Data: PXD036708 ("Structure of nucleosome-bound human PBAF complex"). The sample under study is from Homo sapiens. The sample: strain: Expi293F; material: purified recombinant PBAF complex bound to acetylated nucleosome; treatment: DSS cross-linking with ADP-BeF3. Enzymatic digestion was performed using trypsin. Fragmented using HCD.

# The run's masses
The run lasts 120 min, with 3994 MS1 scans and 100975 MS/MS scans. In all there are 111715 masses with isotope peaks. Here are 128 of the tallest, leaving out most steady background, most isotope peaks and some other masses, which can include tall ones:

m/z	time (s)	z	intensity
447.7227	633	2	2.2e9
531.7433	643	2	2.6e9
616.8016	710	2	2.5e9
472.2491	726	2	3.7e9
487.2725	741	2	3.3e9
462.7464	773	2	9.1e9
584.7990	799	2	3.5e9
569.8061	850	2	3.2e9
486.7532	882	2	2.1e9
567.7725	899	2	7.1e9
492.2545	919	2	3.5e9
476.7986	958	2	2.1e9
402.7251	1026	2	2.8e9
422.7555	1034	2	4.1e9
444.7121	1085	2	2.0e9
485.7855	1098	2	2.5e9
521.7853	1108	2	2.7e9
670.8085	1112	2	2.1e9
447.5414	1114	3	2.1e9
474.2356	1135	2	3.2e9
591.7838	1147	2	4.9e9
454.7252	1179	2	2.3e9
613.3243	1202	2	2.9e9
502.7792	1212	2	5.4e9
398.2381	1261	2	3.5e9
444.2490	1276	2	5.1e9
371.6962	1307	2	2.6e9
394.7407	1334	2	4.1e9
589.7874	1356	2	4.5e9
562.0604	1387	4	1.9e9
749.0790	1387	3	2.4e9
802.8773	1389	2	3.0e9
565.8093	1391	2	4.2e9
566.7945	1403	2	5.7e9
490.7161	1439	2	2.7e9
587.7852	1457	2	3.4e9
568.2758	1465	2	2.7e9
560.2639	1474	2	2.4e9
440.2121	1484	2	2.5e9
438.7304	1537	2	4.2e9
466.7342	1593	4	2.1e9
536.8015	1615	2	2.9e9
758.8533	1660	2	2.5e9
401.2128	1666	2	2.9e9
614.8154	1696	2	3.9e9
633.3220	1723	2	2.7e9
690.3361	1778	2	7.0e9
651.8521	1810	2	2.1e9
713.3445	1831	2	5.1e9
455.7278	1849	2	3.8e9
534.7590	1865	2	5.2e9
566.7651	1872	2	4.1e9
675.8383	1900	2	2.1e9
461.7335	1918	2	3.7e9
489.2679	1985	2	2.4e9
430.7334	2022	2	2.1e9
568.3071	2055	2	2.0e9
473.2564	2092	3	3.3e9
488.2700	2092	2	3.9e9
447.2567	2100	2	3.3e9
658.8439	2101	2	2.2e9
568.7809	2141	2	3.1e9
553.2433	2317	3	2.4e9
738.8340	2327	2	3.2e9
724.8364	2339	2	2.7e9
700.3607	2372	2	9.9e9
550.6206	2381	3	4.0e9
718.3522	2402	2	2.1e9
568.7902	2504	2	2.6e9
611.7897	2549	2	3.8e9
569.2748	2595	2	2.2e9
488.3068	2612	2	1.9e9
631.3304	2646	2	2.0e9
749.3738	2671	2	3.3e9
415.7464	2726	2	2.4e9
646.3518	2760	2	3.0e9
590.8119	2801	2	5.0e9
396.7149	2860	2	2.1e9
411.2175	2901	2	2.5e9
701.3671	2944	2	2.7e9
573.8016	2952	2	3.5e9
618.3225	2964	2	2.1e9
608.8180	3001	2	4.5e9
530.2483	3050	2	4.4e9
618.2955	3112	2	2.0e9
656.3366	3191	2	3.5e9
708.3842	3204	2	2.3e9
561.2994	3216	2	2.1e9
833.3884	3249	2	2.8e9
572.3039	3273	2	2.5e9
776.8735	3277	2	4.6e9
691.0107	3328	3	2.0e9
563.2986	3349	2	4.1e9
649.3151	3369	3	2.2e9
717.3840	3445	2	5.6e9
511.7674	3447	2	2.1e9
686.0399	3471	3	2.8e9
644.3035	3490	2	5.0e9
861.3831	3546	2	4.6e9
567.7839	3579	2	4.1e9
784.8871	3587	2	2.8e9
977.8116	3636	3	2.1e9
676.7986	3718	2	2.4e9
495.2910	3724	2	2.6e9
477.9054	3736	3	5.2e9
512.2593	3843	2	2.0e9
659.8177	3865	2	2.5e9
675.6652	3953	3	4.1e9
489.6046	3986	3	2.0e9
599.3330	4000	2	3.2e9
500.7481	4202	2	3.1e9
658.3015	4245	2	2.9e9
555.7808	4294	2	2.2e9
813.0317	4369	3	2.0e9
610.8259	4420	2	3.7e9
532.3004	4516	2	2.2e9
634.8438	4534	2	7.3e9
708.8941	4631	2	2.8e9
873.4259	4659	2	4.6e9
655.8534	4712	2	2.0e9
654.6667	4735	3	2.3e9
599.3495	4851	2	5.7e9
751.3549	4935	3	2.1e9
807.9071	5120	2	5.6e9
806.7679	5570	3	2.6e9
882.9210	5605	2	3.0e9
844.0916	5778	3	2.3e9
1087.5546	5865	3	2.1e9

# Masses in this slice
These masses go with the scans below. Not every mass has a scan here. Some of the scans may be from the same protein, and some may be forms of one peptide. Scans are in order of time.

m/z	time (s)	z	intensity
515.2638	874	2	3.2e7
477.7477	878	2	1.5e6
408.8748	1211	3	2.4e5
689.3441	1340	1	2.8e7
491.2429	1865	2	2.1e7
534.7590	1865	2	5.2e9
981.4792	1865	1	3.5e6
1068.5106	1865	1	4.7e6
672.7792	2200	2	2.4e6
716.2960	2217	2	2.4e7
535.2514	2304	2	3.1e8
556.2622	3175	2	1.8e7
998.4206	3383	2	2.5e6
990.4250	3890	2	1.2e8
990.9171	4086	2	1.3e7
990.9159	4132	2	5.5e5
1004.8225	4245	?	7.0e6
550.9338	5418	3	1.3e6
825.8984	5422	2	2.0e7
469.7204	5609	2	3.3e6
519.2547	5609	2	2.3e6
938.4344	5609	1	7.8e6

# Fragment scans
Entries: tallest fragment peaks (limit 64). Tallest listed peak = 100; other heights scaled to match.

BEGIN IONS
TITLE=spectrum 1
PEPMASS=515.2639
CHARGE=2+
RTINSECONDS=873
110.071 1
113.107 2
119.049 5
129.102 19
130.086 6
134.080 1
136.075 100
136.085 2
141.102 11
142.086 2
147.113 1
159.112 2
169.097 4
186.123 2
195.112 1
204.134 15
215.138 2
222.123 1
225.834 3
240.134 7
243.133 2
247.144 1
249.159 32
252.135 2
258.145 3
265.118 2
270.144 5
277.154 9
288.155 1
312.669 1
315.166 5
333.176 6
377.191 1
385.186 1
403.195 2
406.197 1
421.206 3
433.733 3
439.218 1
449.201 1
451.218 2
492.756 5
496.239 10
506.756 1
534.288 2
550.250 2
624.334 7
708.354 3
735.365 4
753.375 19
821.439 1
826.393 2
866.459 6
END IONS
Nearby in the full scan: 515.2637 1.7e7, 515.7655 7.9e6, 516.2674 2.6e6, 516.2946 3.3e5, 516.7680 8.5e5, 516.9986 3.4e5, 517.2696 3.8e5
Peaks accounted for: y1 +K = 147.11, y2 +E[Carbamidomethyl] = 333.18, y3 +Y = 496.24, y4 +K = 624.33, y4^2+ = 312.67, y5 +E = 753.38, y5^2+ = 377.19, y6 +L = 866.46, y6^2+ = 433.73, b2 +YL = 277.15, b3 +E = 406.20, b4 +K = 534.29, y1-H2O = 129.10, y1-NH3 = 130.09, y2-H2O = 315.17, y5-H2O = 735.37, a2 = 249.16, p-NH3^2+ = 506.76, LE-CO internal = 215.14, EK-H2O internal = 240.13, LE internal = 243.13, EK internal = 258.15, EKY-H2O internal = 403.20, EKY internal = 421.21, imm Y = 136.08
Candidate: YLEKYE[Carbamidomethyl]K, probability 40%; YLEKYEK[Carbamidomethyl], probability 30%
Too few site-determining ions to place the modification firmly.
Source protein: AT-rich interactive domain-containing protein 2 (ARID2, Q68CP9), if the peptide is right

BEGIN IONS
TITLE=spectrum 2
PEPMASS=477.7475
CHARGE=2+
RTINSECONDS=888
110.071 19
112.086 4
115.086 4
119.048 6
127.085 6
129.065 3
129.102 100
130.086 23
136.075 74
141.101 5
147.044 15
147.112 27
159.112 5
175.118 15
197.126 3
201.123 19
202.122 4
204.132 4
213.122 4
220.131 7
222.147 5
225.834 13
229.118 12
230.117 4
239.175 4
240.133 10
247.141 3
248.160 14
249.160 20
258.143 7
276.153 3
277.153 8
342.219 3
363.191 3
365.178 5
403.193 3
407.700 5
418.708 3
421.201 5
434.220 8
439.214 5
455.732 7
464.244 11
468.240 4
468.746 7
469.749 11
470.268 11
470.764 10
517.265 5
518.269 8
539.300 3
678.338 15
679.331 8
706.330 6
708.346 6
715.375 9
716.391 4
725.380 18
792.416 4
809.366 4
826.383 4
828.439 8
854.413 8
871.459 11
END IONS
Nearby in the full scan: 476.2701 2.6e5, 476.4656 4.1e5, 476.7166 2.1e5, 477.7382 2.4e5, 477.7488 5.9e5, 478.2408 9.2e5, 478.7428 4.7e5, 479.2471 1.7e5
Peaks accounted for: no ion series assigned
Candidate: unknown

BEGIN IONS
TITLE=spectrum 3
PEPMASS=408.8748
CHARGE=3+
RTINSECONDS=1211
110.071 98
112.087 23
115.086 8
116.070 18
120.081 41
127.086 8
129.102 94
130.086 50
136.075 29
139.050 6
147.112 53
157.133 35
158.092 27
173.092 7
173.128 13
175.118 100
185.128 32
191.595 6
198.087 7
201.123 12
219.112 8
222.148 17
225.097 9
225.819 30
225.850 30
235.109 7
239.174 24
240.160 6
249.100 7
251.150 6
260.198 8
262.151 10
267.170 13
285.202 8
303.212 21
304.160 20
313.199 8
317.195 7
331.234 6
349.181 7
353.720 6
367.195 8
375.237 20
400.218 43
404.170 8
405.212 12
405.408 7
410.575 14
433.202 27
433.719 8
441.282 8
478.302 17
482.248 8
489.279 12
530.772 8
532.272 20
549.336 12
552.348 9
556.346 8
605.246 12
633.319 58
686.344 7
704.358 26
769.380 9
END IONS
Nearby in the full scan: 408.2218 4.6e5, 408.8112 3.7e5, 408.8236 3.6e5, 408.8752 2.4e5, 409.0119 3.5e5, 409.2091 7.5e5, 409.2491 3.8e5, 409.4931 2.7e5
Peaks accounted for: y1 +K = 147.11, y2 +L = 260.20, y3 +A = 331.23, y4 +F = 478.30, y5 +A = 549.34, b3 +RSC[Carbamidomethyl] = 404.17, b5 +SN = 605.25, y1-H2O = 129.10, y1-NH3 = 130.09, imm R-NH3 = 112.09, imm F = 120.08
Candidate: RSC[Carbamidomethyl]SNAAFALK, probability 99%
Source protein: AT-rich interactive domain-containing protein 2 (ARID2, Q68CP9)

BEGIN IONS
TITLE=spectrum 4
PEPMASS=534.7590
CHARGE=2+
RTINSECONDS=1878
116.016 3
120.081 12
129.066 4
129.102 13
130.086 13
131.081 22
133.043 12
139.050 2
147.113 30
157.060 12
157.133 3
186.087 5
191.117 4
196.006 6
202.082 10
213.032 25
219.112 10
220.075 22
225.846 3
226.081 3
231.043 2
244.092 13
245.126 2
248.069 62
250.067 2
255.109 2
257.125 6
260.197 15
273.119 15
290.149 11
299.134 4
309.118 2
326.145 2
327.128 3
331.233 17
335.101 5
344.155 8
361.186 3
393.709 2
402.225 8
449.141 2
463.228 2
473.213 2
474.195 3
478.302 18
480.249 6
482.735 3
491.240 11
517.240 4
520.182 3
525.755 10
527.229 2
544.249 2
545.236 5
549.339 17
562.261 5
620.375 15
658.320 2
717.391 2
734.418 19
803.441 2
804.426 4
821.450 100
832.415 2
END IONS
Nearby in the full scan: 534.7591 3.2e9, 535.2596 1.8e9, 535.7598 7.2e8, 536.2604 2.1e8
Relative to scan 3, this peptide measures about 156.10 Da lighter. Recurring here: scan 3's y1, y2, y3, y4 and y5. Moved by the same mass: that scan's b3 to 248.07 (b2 here), b5 to 449.14 (b4 here).
Peaks accounted for: y1 +K = 147.11, y2 +L = 260.20, y3 +A = 331.23, y4 +F = 478.30, y5 +A = 549.34, y6 +A = 620.38, y7 +N = 734.42, y8 +S = 821.45, y9^2+ +C[Carbamidomethyl] = 491.24, b2 +SC[Carbamidomethyl] = 248.07, b3 +S = 335.10, b4 +N = 449.14, b5 +A = 520.18, y1-H2O = 129.10, y1-NH3 = 130.09, y7-NH3 = 717.39, y8-H2O = 803.44, y8-NH3 = 804.43, y8-H2O^2+ = 402.23, y9-NH3^2+ = 482.74, a2 = 220.08, p-H2O^2+ = 525.76, NA internal = 186.09, AF-CO internal = 191.12, SN internal = 202.08, AF internal = 219.11, SNA-H2O internal = 255.11, NAA internal = 257.13, SNA internal = 273.12, AAF internal = 290.15, SNAA internal = 344.16, AAFA internal = 361.19, imm F = 120.08, imm C(cam) = 133.04
Candidate: SC[Carbamidomethyl]SNAAFALK, probability 99%
Source protein: AT-rich interactive domain-containing protein 2 (ARID2, Q68CP9)

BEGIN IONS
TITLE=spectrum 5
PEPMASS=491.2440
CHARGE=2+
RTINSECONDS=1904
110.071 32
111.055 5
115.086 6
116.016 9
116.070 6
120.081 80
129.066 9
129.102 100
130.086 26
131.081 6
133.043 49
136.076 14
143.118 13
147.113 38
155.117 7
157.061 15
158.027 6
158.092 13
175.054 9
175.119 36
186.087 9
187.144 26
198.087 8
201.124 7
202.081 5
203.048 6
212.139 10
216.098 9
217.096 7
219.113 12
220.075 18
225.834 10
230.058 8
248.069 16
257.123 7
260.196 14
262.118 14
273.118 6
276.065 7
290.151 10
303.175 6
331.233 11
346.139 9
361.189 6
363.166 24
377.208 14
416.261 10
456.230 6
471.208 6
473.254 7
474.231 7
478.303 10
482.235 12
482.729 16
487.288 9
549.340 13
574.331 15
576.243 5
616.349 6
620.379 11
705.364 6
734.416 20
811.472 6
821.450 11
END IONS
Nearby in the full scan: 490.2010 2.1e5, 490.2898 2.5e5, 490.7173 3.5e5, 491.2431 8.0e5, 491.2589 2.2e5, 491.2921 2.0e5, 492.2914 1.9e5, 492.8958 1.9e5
Compared with scan 4, the neutral mass is about 87.03 Da lighter. The two peak together, so the shorter may have broken off the longer in the ion source. The peaks in common include that scan's y1, y2, y3, y4, y5, y6, y7 and y8. Moved by the same mass: that scan's b3 to 248.07 (b2 here).
Peaks accounted for: y1 +K = 147.11, y2 +L = 260.20, y3 +A = 331.23, y4 +F = 478.30, y5 +A = 549.34, y6 +A = 620.38, y7 +N = 734.42, y8 +S = 821.45, b2 +C[Carbamidomethyl]S = 248.07, y1-H2O = 129.10, y1-NH3 = 130.09, b2-H2O = 230.06, a1 = 133.04, a2 = 220.08, p-H2O^2+ = 482.24, p-NH3^2+ = 482.73, NAA internal = 257.12, SNA internal = 273.12, AAF internal = 290.15, AAFA internal = 361.19, imm F = 120.08
Candidate: C[Carbamidomethyl]SNAAFALK, probability 99%
Source protein: AT-rich interactive domain-containing protein 2 (ARID2, Q68CP9)

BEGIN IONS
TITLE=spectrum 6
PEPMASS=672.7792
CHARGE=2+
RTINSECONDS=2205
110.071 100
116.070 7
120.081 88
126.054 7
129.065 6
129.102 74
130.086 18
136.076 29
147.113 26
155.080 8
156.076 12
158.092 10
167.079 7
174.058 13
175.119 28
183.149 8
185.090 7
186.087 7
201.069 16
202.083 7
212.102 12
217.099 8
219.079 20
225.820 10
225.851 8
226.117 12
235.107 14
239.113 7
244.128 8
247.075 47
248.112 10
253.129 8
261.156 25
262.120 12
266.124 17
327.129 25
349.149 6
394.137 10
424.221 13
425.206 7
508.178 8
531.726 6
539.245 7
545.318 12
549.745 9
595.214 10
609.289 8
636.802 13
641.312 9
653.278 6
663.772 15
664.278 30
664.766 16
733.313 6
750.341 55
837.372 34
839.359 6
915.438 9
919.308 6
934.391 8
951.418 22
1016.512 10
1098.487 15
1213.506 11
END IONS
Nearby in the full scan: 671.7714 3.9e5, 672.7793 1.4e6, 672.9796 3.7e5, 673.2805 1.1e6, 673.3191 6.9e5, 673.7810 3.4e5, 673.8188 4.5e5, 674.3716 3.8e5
Peaks accounted for: y1 +K = 147.11, y2 +N = 261.16, y3 +Y = 424.22, y4 +D = 539.25, y5 +N = 653.28, y6 +P = 750.34, y7 +S = 837.37, y8 +N = 951.42, y9 +F = 1098.49, y9^2+ = 549.75, y10 +D = 1213.51, b2 +MD = 247.08, b3 +F = 394.14, b4 +N = 508.18, b5 +S = 595.21, y1-H2O = 129.10, y1-NH3 = 130.09, y2-NH3 = 244.13, y6-NH3 = 733.31, y8-NH3 = 934.39, a2 = 219.08, p-H2O^2+ = 663.77, SP-H2O internal = 167.08, SP internal = 185.09, NS internal = 202.08, PN internal = 212.10, FN internal = 262.12, PND internal = 327.13, FNS internal = 349.15, imm F = 120.08, imm Y = 136.08
Candidate: MDFNSPNDYNK, probability 99%
Source protein: AT-rich interactive domain-containing protein 2 (ARID2, Q68CP9)

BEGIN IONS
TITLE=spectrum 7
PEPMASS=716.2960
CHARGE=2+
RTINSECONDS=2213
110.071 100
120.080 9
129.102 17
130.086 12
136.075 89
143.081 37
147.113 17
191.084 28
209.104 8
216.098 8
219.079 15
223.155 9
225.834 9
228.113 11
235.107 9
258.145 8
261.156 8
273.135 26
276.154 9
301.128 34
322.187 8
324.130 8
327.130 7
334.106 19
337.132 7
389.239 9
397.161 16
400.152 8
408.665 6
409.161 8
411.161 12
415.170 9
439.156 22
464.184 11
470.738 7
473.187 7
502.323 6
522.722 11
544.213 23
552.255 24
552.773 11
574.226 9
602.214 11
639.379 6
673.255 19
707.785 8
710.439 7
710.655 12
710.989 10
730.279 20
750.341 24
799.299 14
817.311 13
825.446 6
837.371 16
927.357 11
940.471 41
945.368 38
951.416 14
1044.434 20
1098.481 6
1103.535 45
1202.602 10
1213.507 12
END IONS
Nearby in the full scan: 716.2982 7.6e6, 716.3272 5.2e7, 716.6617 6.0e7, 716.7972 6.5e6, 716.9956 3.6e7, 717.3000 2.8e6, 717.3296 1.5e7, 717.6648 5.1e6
Relative to scan 6, this peptide measures about 87.03 Da heavier. Shared peaks include that scan's y1, y2, y6, y7, y8, y9 and y10. Moved by the same mass: that scan's b2 to 334.11 (b3 here).
Peaks accounted for: y1 +K = 147.11, y2 +N = 261.16, y6 = 750.34, y7 +S = 837.37, y8 +N = 951.42, y9 +F = 1098.48, y10 +D = 1213.51, b2 +SM = 219.08, b3 +D = 334.11, y1-H2O = 129.10, y1-NH3 = 130.09, a2 = 191.08, p-NH3^2+ = 707.79, PND internal = 327.13, imm F = 120.08, imm Y = 136.08
Candidate: SMDFNSPNDYNK, probability 99%
Source protein: AT-rich interactive domain-containing protein 2 (ARID2, Q68CP9)

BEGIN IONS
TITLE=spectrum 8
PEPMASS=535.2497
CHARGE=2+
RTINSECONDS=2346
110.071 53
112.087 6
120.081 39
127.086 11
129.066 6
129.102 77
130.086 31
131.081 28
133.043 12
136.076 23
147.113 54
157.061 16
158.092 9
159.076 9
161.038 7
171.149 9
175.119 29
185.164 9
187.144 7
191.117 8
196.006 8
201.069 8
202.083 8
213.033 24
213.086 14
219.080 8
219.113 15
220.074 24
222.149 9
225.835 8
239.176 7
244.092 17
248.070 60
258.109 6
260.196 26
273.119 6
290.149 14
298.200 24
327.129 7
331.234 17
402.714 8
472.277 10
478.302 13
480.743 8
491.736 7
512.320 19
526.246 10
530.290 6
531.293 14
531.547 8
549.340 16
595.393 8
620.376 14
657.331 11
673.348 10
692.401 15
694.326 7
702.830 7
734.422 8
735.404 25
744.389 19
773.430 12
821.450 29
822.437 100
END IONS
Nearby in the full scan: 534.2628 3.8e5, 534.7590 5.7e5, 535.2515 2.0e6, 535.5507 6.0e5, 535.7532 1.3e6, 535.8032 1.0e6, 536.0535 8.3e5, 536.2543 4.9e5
Compared with scan 4, the neutral mass is about 0.98 Da heavier. Recurring here: that scan's b2, y1, y2, y3, y4, y5 and y6. Shifted by that mass, divided by the ion's charge: that scan's y7 to 735.40, y8 to 822.44, y9^2+ to 491.74.
Peaks accounted for: y1 +K = 147.11, y2 +L = 260.20, y3 +A = 331.23, y4 +F = 478.30, y5 +A = 549.34, y6 +A = 620.38, y7 +N[Deamidated] = 735.40, y8 +S = 822.44, y9^2+ +C[Carbamidomethyl] = 491.74, b2 +SC[Carbamidomethyl] = 248.07, y1-H2O = 129.10, y1-NH3 = 130.09, y8-H2O^2+ = 402.71, a2 = 220.07, p-H2O^2+ = 526.25, N[Deamidated]AA internal = 258.11, AAF internal = 290.15, imm F = 120.08, imm C(cam) = 133.04
Candidate: SC[Carbamidomethyl]SN[Deamidated]AAFALK, probability 98%
Source protein: AT-rich interactive domain-containing protein 2 (ARID2, Q68CP9)

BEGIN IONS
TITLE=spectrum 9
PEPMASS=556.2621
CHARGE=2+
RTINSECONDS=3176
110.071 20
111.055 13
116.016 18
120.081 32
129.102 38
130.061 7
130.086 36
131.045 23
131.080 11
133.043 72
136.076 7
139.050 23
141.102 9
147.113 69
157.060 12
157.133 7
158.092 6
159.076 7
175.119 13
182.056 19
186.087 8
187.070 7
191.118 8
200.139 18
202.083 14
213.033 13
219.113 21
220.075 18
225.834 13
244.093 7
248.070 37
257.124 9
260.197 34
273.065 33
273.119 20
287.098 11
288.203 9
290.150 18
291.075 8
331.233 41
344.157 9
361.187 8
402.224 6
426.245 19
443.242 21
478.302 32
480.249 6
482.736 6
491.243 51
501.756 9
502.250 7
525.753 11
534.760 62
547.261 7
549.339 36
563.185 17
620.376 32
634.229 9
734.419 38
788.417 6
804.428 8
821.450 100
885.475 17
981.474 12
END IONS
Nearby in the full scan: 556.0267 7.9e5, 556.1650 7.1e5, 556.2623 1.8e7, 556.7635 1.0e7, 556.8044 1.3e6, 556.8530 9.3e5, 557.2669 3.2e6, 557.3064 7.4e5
Against scan 4, the neutral mass is about 43.01 Da heavier. Shared peaks include scan 4's y2, y3, y4, y5, y6, y7, y8 and y9^2+. Shifted by that mass: scan 4's b2 to 291.08, b5 to 563.19.
Peaks accounted for: y1 +K = 147.11, y2 +L = 260.20, y3 +A = 331.23, y4 +F = 478.30, y5 +A = 549.34, y6 +A = 620.38, y7 +N = 734.42, y8 +S = 821.45, y9 +C[Carbamidomethyl] = 981.47, y9^2+ = 491.24, b1 +[Carbamyl]-S = 131.05, b2 +C[Carbamidomethyl] = 291.08, b5 +SNA = 563.19, b6 +A = 634.23, y1-H2O = 129.10, y1-NH3 = 130.09, y8-NH3 = 804.43, y8-H2O^2+ = 402.22, y9-NH3^2+ = 482.74, b2-H2O = 273.07, p-H2O^2+ = 547.26, NA-CO internal = 158.09, NA internal = 186.09, AF-CO internal = 191.12, SN internal = 202.08, AF internal = 219.11, C[Carbamidomethyl]S-CO internal = 220.08, C[Carbamidomethyl]S internal = 248.07, NAA internal = 257.12, SNA internal = 273.12, AAF internal = 290.15, SNAA internal = 344.16, AAFA internal = 361.19, imm F = 120.08, imm C(cam) = 133.04
Candidate: [Carbamyl]-SC[Carbamidomethyl]SNAAFALK, probability 90%
Source protein: AT-rich interactive domain-containing protein 2 (ARID2, Q68CP9)

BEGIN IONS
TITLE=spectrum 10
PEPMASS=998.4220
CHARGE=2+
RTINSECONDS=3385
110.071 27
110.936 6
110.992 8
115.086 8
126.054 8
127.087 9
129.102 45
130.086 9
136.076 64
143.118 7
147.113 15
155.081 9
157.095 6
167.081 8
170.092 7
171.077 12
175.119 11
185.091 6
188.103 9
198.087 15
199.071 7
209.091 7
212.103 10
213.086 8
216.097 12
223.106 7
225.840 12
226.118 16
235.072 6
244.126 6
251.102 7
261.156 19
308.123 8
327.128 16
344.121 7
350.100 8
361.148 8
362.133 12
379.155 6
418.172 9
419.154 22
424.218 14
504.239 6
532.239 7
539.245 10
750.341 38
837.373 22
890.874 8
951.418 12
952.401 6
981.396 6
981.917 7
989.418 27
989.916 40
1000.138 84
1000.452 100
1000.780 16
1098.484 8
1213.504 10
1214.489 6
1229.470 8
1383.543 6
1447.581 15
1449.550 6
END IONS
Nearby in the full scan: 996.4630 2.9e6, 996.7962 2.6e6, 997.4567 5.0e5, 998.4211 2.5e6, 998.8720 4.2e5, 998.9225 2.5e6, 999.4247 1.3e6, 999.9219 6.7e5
Compared with scan 7, the neutral mass is about 564.25 Da heavier. Shared peaks include scan 7's y1, y2, y6, y7, y8, y9 and y10.
Peaks accounted for: y1 +K = 147.11, y2 +N = 261.16, y3 +Y = 424.22, y4 +D = 539.25, y6 +PN = 750.34, y7 +S = 837.37, y8 +N = 951.42, y9 +F = 1098.48, y10 +D = 1213.50, y12 +SM[Oxidation] = 1447.58, y15^2+ +YGL = 890.87, b2 +QS = 216.10, y1-H2O = 129.10, y1-NH3 = 130.09, y2-NH3 = 244.13, b2-H2O = 198.09, b2-NH3 = 199.07, b3-H2O = 361.15, b3-NH3 = 362.13, b4-H2O = 418.17, b4-NH3 = 419.15, b5-NH3 = 532.24, b11-NH3 = 1229.47, a2 = 188.10, p-H2O^2+ = 989.42, p-NH3^2+ = 989.92, SP-CO internal = 157.10, SP-H2O internal = 167.08, SP internal = 185.09, PN internal = 212.10, SY-CO internal = 223.11, SM[Oxidation] internal = 235.07, SY internal = 251.10, SYG internal = 308.12, PND internal = 327.13, SM[Oxidation]D internal = 350.10, imm Y = 136.08
Candidate: QSYGLSM[Oxidation]DFNSPNDYNK, probability 99%
Source protein: AT-rich interactive domain-containing protein 2 (ARID2, Q68CP9)

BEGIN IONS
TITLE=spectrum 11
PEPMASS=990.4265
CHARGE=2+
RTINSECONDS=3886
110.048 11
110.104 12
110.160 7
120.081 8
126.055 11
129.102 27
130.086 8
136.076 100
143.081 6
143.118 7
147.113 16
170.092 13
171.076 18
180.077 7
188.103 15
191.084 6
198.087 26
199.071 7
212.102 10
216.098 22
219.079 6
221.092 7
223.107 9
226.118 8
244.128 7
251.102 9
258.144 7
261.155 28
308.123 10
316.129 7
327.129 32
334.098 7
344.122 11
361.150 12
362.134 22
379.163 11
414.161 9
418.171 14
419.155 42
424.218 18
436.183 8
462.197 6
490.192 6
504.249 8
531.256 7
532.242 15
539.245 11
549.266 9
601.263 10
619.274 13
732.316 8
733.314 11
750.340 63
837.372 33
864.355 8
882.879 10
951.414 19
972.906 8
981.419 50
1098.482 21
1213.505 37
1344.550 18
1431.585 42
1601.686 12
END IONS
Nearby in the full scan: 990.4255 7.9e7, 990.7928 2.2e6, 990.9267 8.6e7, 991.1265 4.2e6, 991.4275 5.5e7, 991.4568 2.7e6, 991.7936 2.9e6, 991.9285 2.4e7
Relative to scan 10, the neutral mass is about 15.99 Da lighter. Recurring here: scan 10's y2, y3, y4, y6, y7, y8, y9 and y10. Moved by the same mass, divided by the ion's charge: that scan's y12 to 1431.59, y15^2+ to 882.88.
Peaks accounted for: y1 +K = 147.11, y2 +N = 261.16, y3 +Y = 424.22, y4 +D = 539.25, y6 +PN = 750.34, y7 +S = 837.37, y8 +N = 951.41, y9 +F = 1098.48, y10 +D = 1213.51, y11 +M = 1344.55, y12 +S = 1431.59, y14 +GL = 1601.69, y15^2+ +Y = 882.88, b2 +QS = 216.10, b3 +Y = 379.16, b4 +G = 436.18, b5 +L = 549.27, y1-H2O = 129.10, y1-NH3 = 130.09, y2-NH3 = 244.13, y6-NH3 = 733.31, b2-H2O = 198.09, b2-NH3 = 199.07, b3-H2O = 361.15, b3-NH3 = 362.13, b4-H2O = 418.17, b4-NH3 = 419.16, b5-H2O = 531.26, b5-NH3 = 532.24, b6-NH3 = 619.27, b8-H2O = 864.36, a2 = 188.10, p-H2O^2+ = 981.42, SM-CO internal = 191.08, PN internal = 212.10, SM internal = 219.08, YG internal = 221.09, SY-CO internal = 223.11, SY internal = 251.10, GLS internal = 258.14, SYG internal = 308.12, PND internal = 327.13, SPND internal = 414.16, PNDY internal = 490.19, imm F = 120.08, imm Y = 136.08
Candidate: QSYGLSMDFNSPNDYNK, probability 99%
Source protein: AT-rich interactive domain-containing protein 2 (ARID2, Q68CP9)

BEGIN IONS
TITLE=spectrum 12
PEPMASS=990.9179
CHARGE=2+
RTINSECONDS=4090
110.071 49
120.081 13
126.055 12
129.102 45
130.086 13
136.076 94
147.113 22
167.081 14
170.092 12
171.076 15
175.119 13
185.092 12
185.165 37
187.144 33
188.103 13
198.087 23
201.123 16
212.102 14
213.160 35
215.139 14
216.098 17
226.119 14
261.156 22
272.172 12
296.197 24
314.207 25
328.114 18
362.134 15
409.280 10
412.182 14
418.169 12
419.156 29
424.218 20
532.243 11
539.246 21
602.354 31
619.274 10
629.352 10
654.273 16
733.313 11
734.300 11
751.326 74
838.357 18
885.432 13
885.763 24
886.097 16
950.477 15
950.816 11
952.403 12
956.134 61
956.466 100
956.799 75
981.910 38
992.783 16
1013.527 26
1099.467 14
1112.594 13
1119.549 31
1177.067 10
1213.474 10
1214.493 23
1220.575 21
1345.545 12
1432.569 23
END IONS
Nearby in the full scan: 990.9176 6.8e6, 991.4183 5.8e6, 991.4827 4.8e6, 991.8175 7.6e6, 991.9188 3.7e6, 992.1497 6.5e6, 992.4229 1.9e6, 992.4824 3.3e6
Compared with scan 11, this peptide measures about 0.98 Da heavier. The peaks in common include that scan's b2, y1, y2, y3 and y4. Shifted by that mass: that scan's y6 to 751.33, y7 to 838.36, y8 to 952.40, y9 to 1099.47, y10 to 1214.49.
Peaks accounted for: y1 +K = 147.11, y2 +N = 261.16, y3 +Y = 424.22, y4 +D = 539.25, y5 +N[Deamidated] = 654.27, y6 +P = 751.33, y7 +S = 838.36, y8 +N = 952.40, y9 +F = 1099.47, y10 +D = 1214.49, y11 +M = 1345.55, y12 +S = 1432.57, b2 +QS = 216.10, y1-H2O = 129.10, y1-NH3 = 130.09, y6-H2O = 733.31, y6-NH3 = 734.30, b2-H2O = 198.09, b3-NH3 = 362.13, b4-H2O = 418.17, b4-NH3 = 419.16, b5-NH3 = 532.24, b6-NH3 = 619.27, b11-NH3 = 1213.47, a2 = 188.10, p-H2O^2+ = 981.91, PN[Deamidated]D internal = 328.11, imm F = 120.08, imm Y = 136.08
Candidate: QSYGLSMDFNSPN[Deamidated]DYNK, probability 99%
Source protein: AT-rich interactive domain-containing protein 2 (ARID2, Q68CP9)

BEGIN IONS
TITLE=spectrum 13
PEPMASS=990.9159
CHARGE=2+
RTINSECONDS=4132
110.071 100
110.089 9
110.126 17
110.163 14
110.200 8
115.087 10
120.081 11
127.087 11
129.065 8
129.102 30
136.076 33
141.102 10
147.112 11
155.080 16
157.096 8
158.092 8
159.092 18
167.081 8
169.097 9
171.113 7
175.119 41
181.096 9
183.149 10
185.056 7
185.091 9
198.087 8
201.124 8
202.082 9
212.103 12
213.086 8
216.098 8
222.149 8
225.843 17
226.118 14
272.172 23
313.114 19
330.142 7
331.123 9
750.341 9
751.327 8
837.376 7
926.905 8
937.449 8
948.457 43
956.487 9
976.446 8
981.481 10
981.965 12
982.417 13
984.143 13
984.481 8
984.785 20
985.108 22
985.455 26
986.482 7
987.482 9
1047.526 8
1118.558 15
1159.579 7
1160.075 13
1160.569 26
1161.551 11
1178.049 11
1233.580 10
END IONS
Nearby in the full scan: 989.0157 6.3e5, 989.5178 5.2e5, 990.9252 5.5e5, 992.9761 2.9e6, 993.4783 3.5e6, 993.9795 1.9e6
Peaks accounted for: y1 +K = 147.11, y6 = 750.34, y7 +S = 837.38, y16^2+ = 926.91, b2 +QS = 216.10, y1-H2O = 129.10, b2-H2O = 198.09, p-NH3^2+ = 982.42, imm F = 120.08, imm Y = 136.08
Candidate: QSYGLSMDFN[Deamidated]SPNDYNK, probability 45%
Source protein: AT-rich interactive domain-containing protein 2 (ARID2, Q68CP9), if the peptide is right

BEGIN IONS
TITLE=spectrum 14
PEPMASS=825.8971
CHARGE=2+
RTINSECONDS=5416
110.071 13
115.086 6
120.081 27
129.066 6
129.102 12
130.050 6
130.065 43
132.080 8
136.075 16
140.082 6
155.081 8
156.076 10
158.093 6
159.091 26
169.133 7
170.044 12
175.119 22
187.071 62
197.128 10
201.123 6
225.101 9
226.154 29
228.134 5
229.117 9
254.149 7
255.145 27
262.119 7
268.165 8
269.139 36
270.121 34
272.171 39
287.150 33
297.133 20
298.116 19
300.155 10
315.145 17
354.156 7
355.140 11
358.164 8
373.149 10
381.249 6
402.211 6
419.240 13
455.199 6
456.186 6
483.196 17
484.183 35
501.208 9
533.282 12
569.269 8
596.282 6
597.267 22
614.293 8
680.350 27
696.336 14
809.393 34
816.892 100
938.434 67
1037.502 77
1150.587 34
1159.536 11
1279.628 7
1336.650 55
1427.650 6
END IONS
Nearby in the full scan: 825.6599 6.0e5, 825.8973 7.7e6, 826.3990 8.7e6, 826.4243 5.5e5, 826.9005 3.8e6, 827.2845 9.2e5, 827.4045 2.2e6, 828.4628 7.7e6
Peaks accounted for: y1 +R = 175.12, y2 +P = 272.17, y3 +F = 419.24, y4 +N = 533.28, y5 +F = 680.35, y6 +E = 809.39, y7 +E = 938.43, y8 +V = 1037.50, y9 +I = 1150.59, y10 +E = 1279.63, y11 +G = 1336.65, b2 +QW = 315.15, b4 +GE = 501.21, b5 +I = 614.29, y1-NH3 = 158.09, y2-NH3 = 255.15, y3-NH3 = 402.21, b2-H2O = 297.13, b2-NH3 = 298.12, b3-H2O = 354.16, b3-NH3 = 355.14, b4-H2O = 483.20, b4-NH3 = 484.18, b5-H2O = 596.28, b5-NH3 = 597.27, b6-NH3 = 696.34, a2 = 287.15, p-H2O^2+ = 816.89, GE internal = 187.07, VE-CO internal = 201.12, VE internal = 229.12, FN internal = 262.12, GEI internal = 300.16, WGE internal = 373.15, imm F = 120.08, imm W = 159.09
Candidate: QWGEIVEEFNFPR, probability 99%
Source protein: AT-rich interactive domain-containing protein 2 (ARID2, Q68CP9)

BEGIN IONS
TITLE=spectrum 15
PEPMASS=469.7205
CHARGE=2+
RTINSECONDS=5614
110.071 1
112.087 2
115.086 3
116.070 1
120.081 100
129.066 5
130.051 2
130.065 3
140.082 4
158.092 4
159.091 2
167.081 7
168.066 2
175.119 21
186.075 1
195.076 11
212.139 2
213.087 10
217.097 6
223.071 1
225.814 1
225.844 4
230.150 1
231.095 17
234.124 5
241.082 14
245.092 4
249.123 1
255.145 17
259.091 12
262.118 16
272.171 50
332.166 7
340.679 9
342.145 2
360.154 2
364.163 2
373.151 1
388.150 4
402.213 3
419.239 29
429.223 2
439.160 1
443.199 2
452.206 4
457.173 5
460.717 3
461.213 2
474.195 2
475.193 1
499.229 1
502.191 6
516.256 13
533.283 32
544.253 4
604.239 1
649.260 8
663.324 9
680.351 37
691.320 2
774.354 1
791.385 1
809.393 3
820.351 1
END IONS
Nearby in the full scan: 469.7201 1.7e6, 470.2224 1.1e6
Relative to scan 14, the neutral mass is about 712.35 Da lighter. The peaks in common include scan 14's y1, y2, y3, y4, y5 and y6.
Peaks accounted for: y1 +R = 175.12, y2 +P = 272.17, y3 +F = 419.24, y4 +N = 533.28, y5 +F = 680.35, y5^2+ = 340.68, y6 +E = 809.39, b2 +EE = 259.09, y1-NH3 = 158.09, y2-NH3 = 255.15, y3-NH3 = 402.21, y4-NH3 = 516.26, y5-NH3 = 663.32, y5-NH3^2+ = 332.17, y6-H2O = 791.39, b2-H2O = 241.08, b3-H2O = 388.15, b4-H2O = 502.19, b5-H2O = 649.26, a2 = 231.10, p-H2O^2+ = 460.72, p-NH3^2+ = 461.21, FN-CO internal = 234.12, FN internal = 262.12, imm R-NH3 = 112.09, imm F = 120.08
Candidate: EEFNFPR, probability 99%
Source protein: AT-rich interactive domain-containing protein 2 (ARID2, Q68CP9)

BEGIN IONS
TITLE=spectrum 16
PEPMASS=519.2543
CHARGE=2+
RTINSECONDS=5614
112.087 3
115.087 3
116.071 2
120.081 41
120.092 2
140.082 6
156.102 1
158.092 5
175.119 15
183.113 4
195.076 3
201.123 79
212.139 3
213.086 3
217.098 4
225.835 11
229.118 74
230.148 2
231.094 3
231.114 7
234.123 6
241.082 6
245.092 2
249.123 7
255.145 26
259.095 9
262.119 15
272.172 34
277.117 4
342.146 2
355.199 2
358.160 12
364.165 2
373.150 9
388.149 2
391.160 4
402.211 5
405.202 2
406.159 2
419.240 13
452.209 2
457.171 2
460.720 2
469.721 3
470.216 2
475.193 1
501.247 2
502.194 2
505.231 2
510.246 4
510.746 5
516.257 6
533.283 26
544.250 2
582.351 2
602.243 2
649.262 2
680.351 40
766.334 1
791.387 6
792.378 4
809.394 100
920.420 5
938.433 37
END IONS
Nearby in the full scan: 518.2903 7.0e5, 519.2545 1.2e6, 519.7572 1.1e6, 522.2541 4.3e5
Against scan 15, the neutral mass is about 99.07 Da heavier. The two peak together, so the shorter may have broken off the longer in the ion source. Shared peaks include scan 15's y1, y2, y3, y4, y5 and y6. Shifted by that mass: that scan's b2 to 358.16 (b3 here).
Peaks accounted for: y1 +R = 175.12, y2 +P = 272.17, y3 +F = 419.24, y4 +N = 533.28, y5 +F = 680.35, y6 +E = 809.39, y6^2+ = 405.20, y7 +E = 938.43, y7^2+ = 469.72, b2 +VE = 229.12, b3 +E = 358.16, b4 +F = 505.23, b6 +NF = 766.33, y1-NH3 = 158.09, y2-NH3 = 255.15, y3-NH3 = 402.21, y4-NH3 = 516.26, y6-H2O = 791.39, y7-H2O = 920.42, y7-H2O^2+ = 460.72, b5-NH3 = 602.24, a2 = 201.12, p-H2O^2+ = 510.25, p-NH3^2+ = 510.75, FN-CO internal = 234.12, EE-H2O internal = 241.08, EF-CO internal = 249.12, EE internal = 259.10, FN internal = 262.12, EF internal = 277.12, EFN-H2O internal = 373.15, EEF-H2O internal = 388.15, EFN internal = 391.16, EEF internal = 406.16, imm R-NH3 = 112.09, imm F = 120.08
Candidate: VEEFNFPR, probability 99%
Source protein: AT-rich interactive domain-containing protein 2 (ARID2, Q68CP9)

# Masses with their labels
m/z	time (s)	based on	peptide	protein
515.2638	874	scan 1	YLEKYE[Carbamidomethyl]K (only a guess)	ARID2, if the peptide is right
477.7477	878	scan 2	unassigned	-
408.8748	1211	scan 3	RSC[Carbamidomethyl]SNAAFALK	ARID2
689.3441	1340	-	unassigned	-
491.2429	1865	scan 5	C[Carbamidomethyl]SNAAFALK	ARID2
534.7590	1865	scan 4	SC[Carbamidomethyl]SNAAFALK	ARID2
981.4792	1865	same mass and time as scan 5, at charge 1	C[Carbamidomethyl]SNAAFALK	ARID2
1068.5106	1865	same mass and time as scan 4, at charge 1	SC[Carbamidomethyl]SNAAFALK	ARID2
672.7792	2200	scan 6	MDFNSPNDYNK	ARID2
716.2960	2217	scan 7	SMDFNSPNDYNK	ARID2
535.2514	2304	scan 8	SC[Carbamidomethyl]SN[Deamidated]AAFALK	ARID2
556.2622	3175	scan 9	[Carbamyl]-SC[Carbamidomethyl]SNAAFALK	ARID2
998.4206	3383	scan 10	QSYGLSM[Oxidation]DFNSPNDYNK	ARID2
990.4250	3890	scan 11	QSYGLSMDFNSPNDYNK	ARID2
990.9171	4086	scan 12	QSYGLSMDFNSPN[Deamidated]DYNK	ARID2
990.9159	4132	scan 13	QSYGLSMDFN[Deamidated]SPNDYNK (only a guess)	ARID2, if the peptide is right
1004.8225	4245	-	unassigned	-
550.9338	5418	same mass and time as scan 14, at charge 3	QWGEIVEEFNFPR	ARID2
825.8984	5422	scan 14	QWGEIVEEFNFPR	ARID2
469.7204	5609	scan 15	EEFNFPR	ARID2
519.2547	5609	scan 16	VEEFNFPR	ARID2
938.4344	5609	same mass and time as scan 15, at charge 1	EEFNFPR	ARID2

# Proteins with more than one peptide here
- Scans 3, 4, 5, 6, 7, 8, 9, 10, 11, 12, 14, 15 and 16: 9 peptides of AT-rich interactive domain-containing protein 2 (ARID2, Q68CP9). These scans cover residues 68-90 and 144-160 of its 1835 residues. Scans 1 and 13 may belong here too.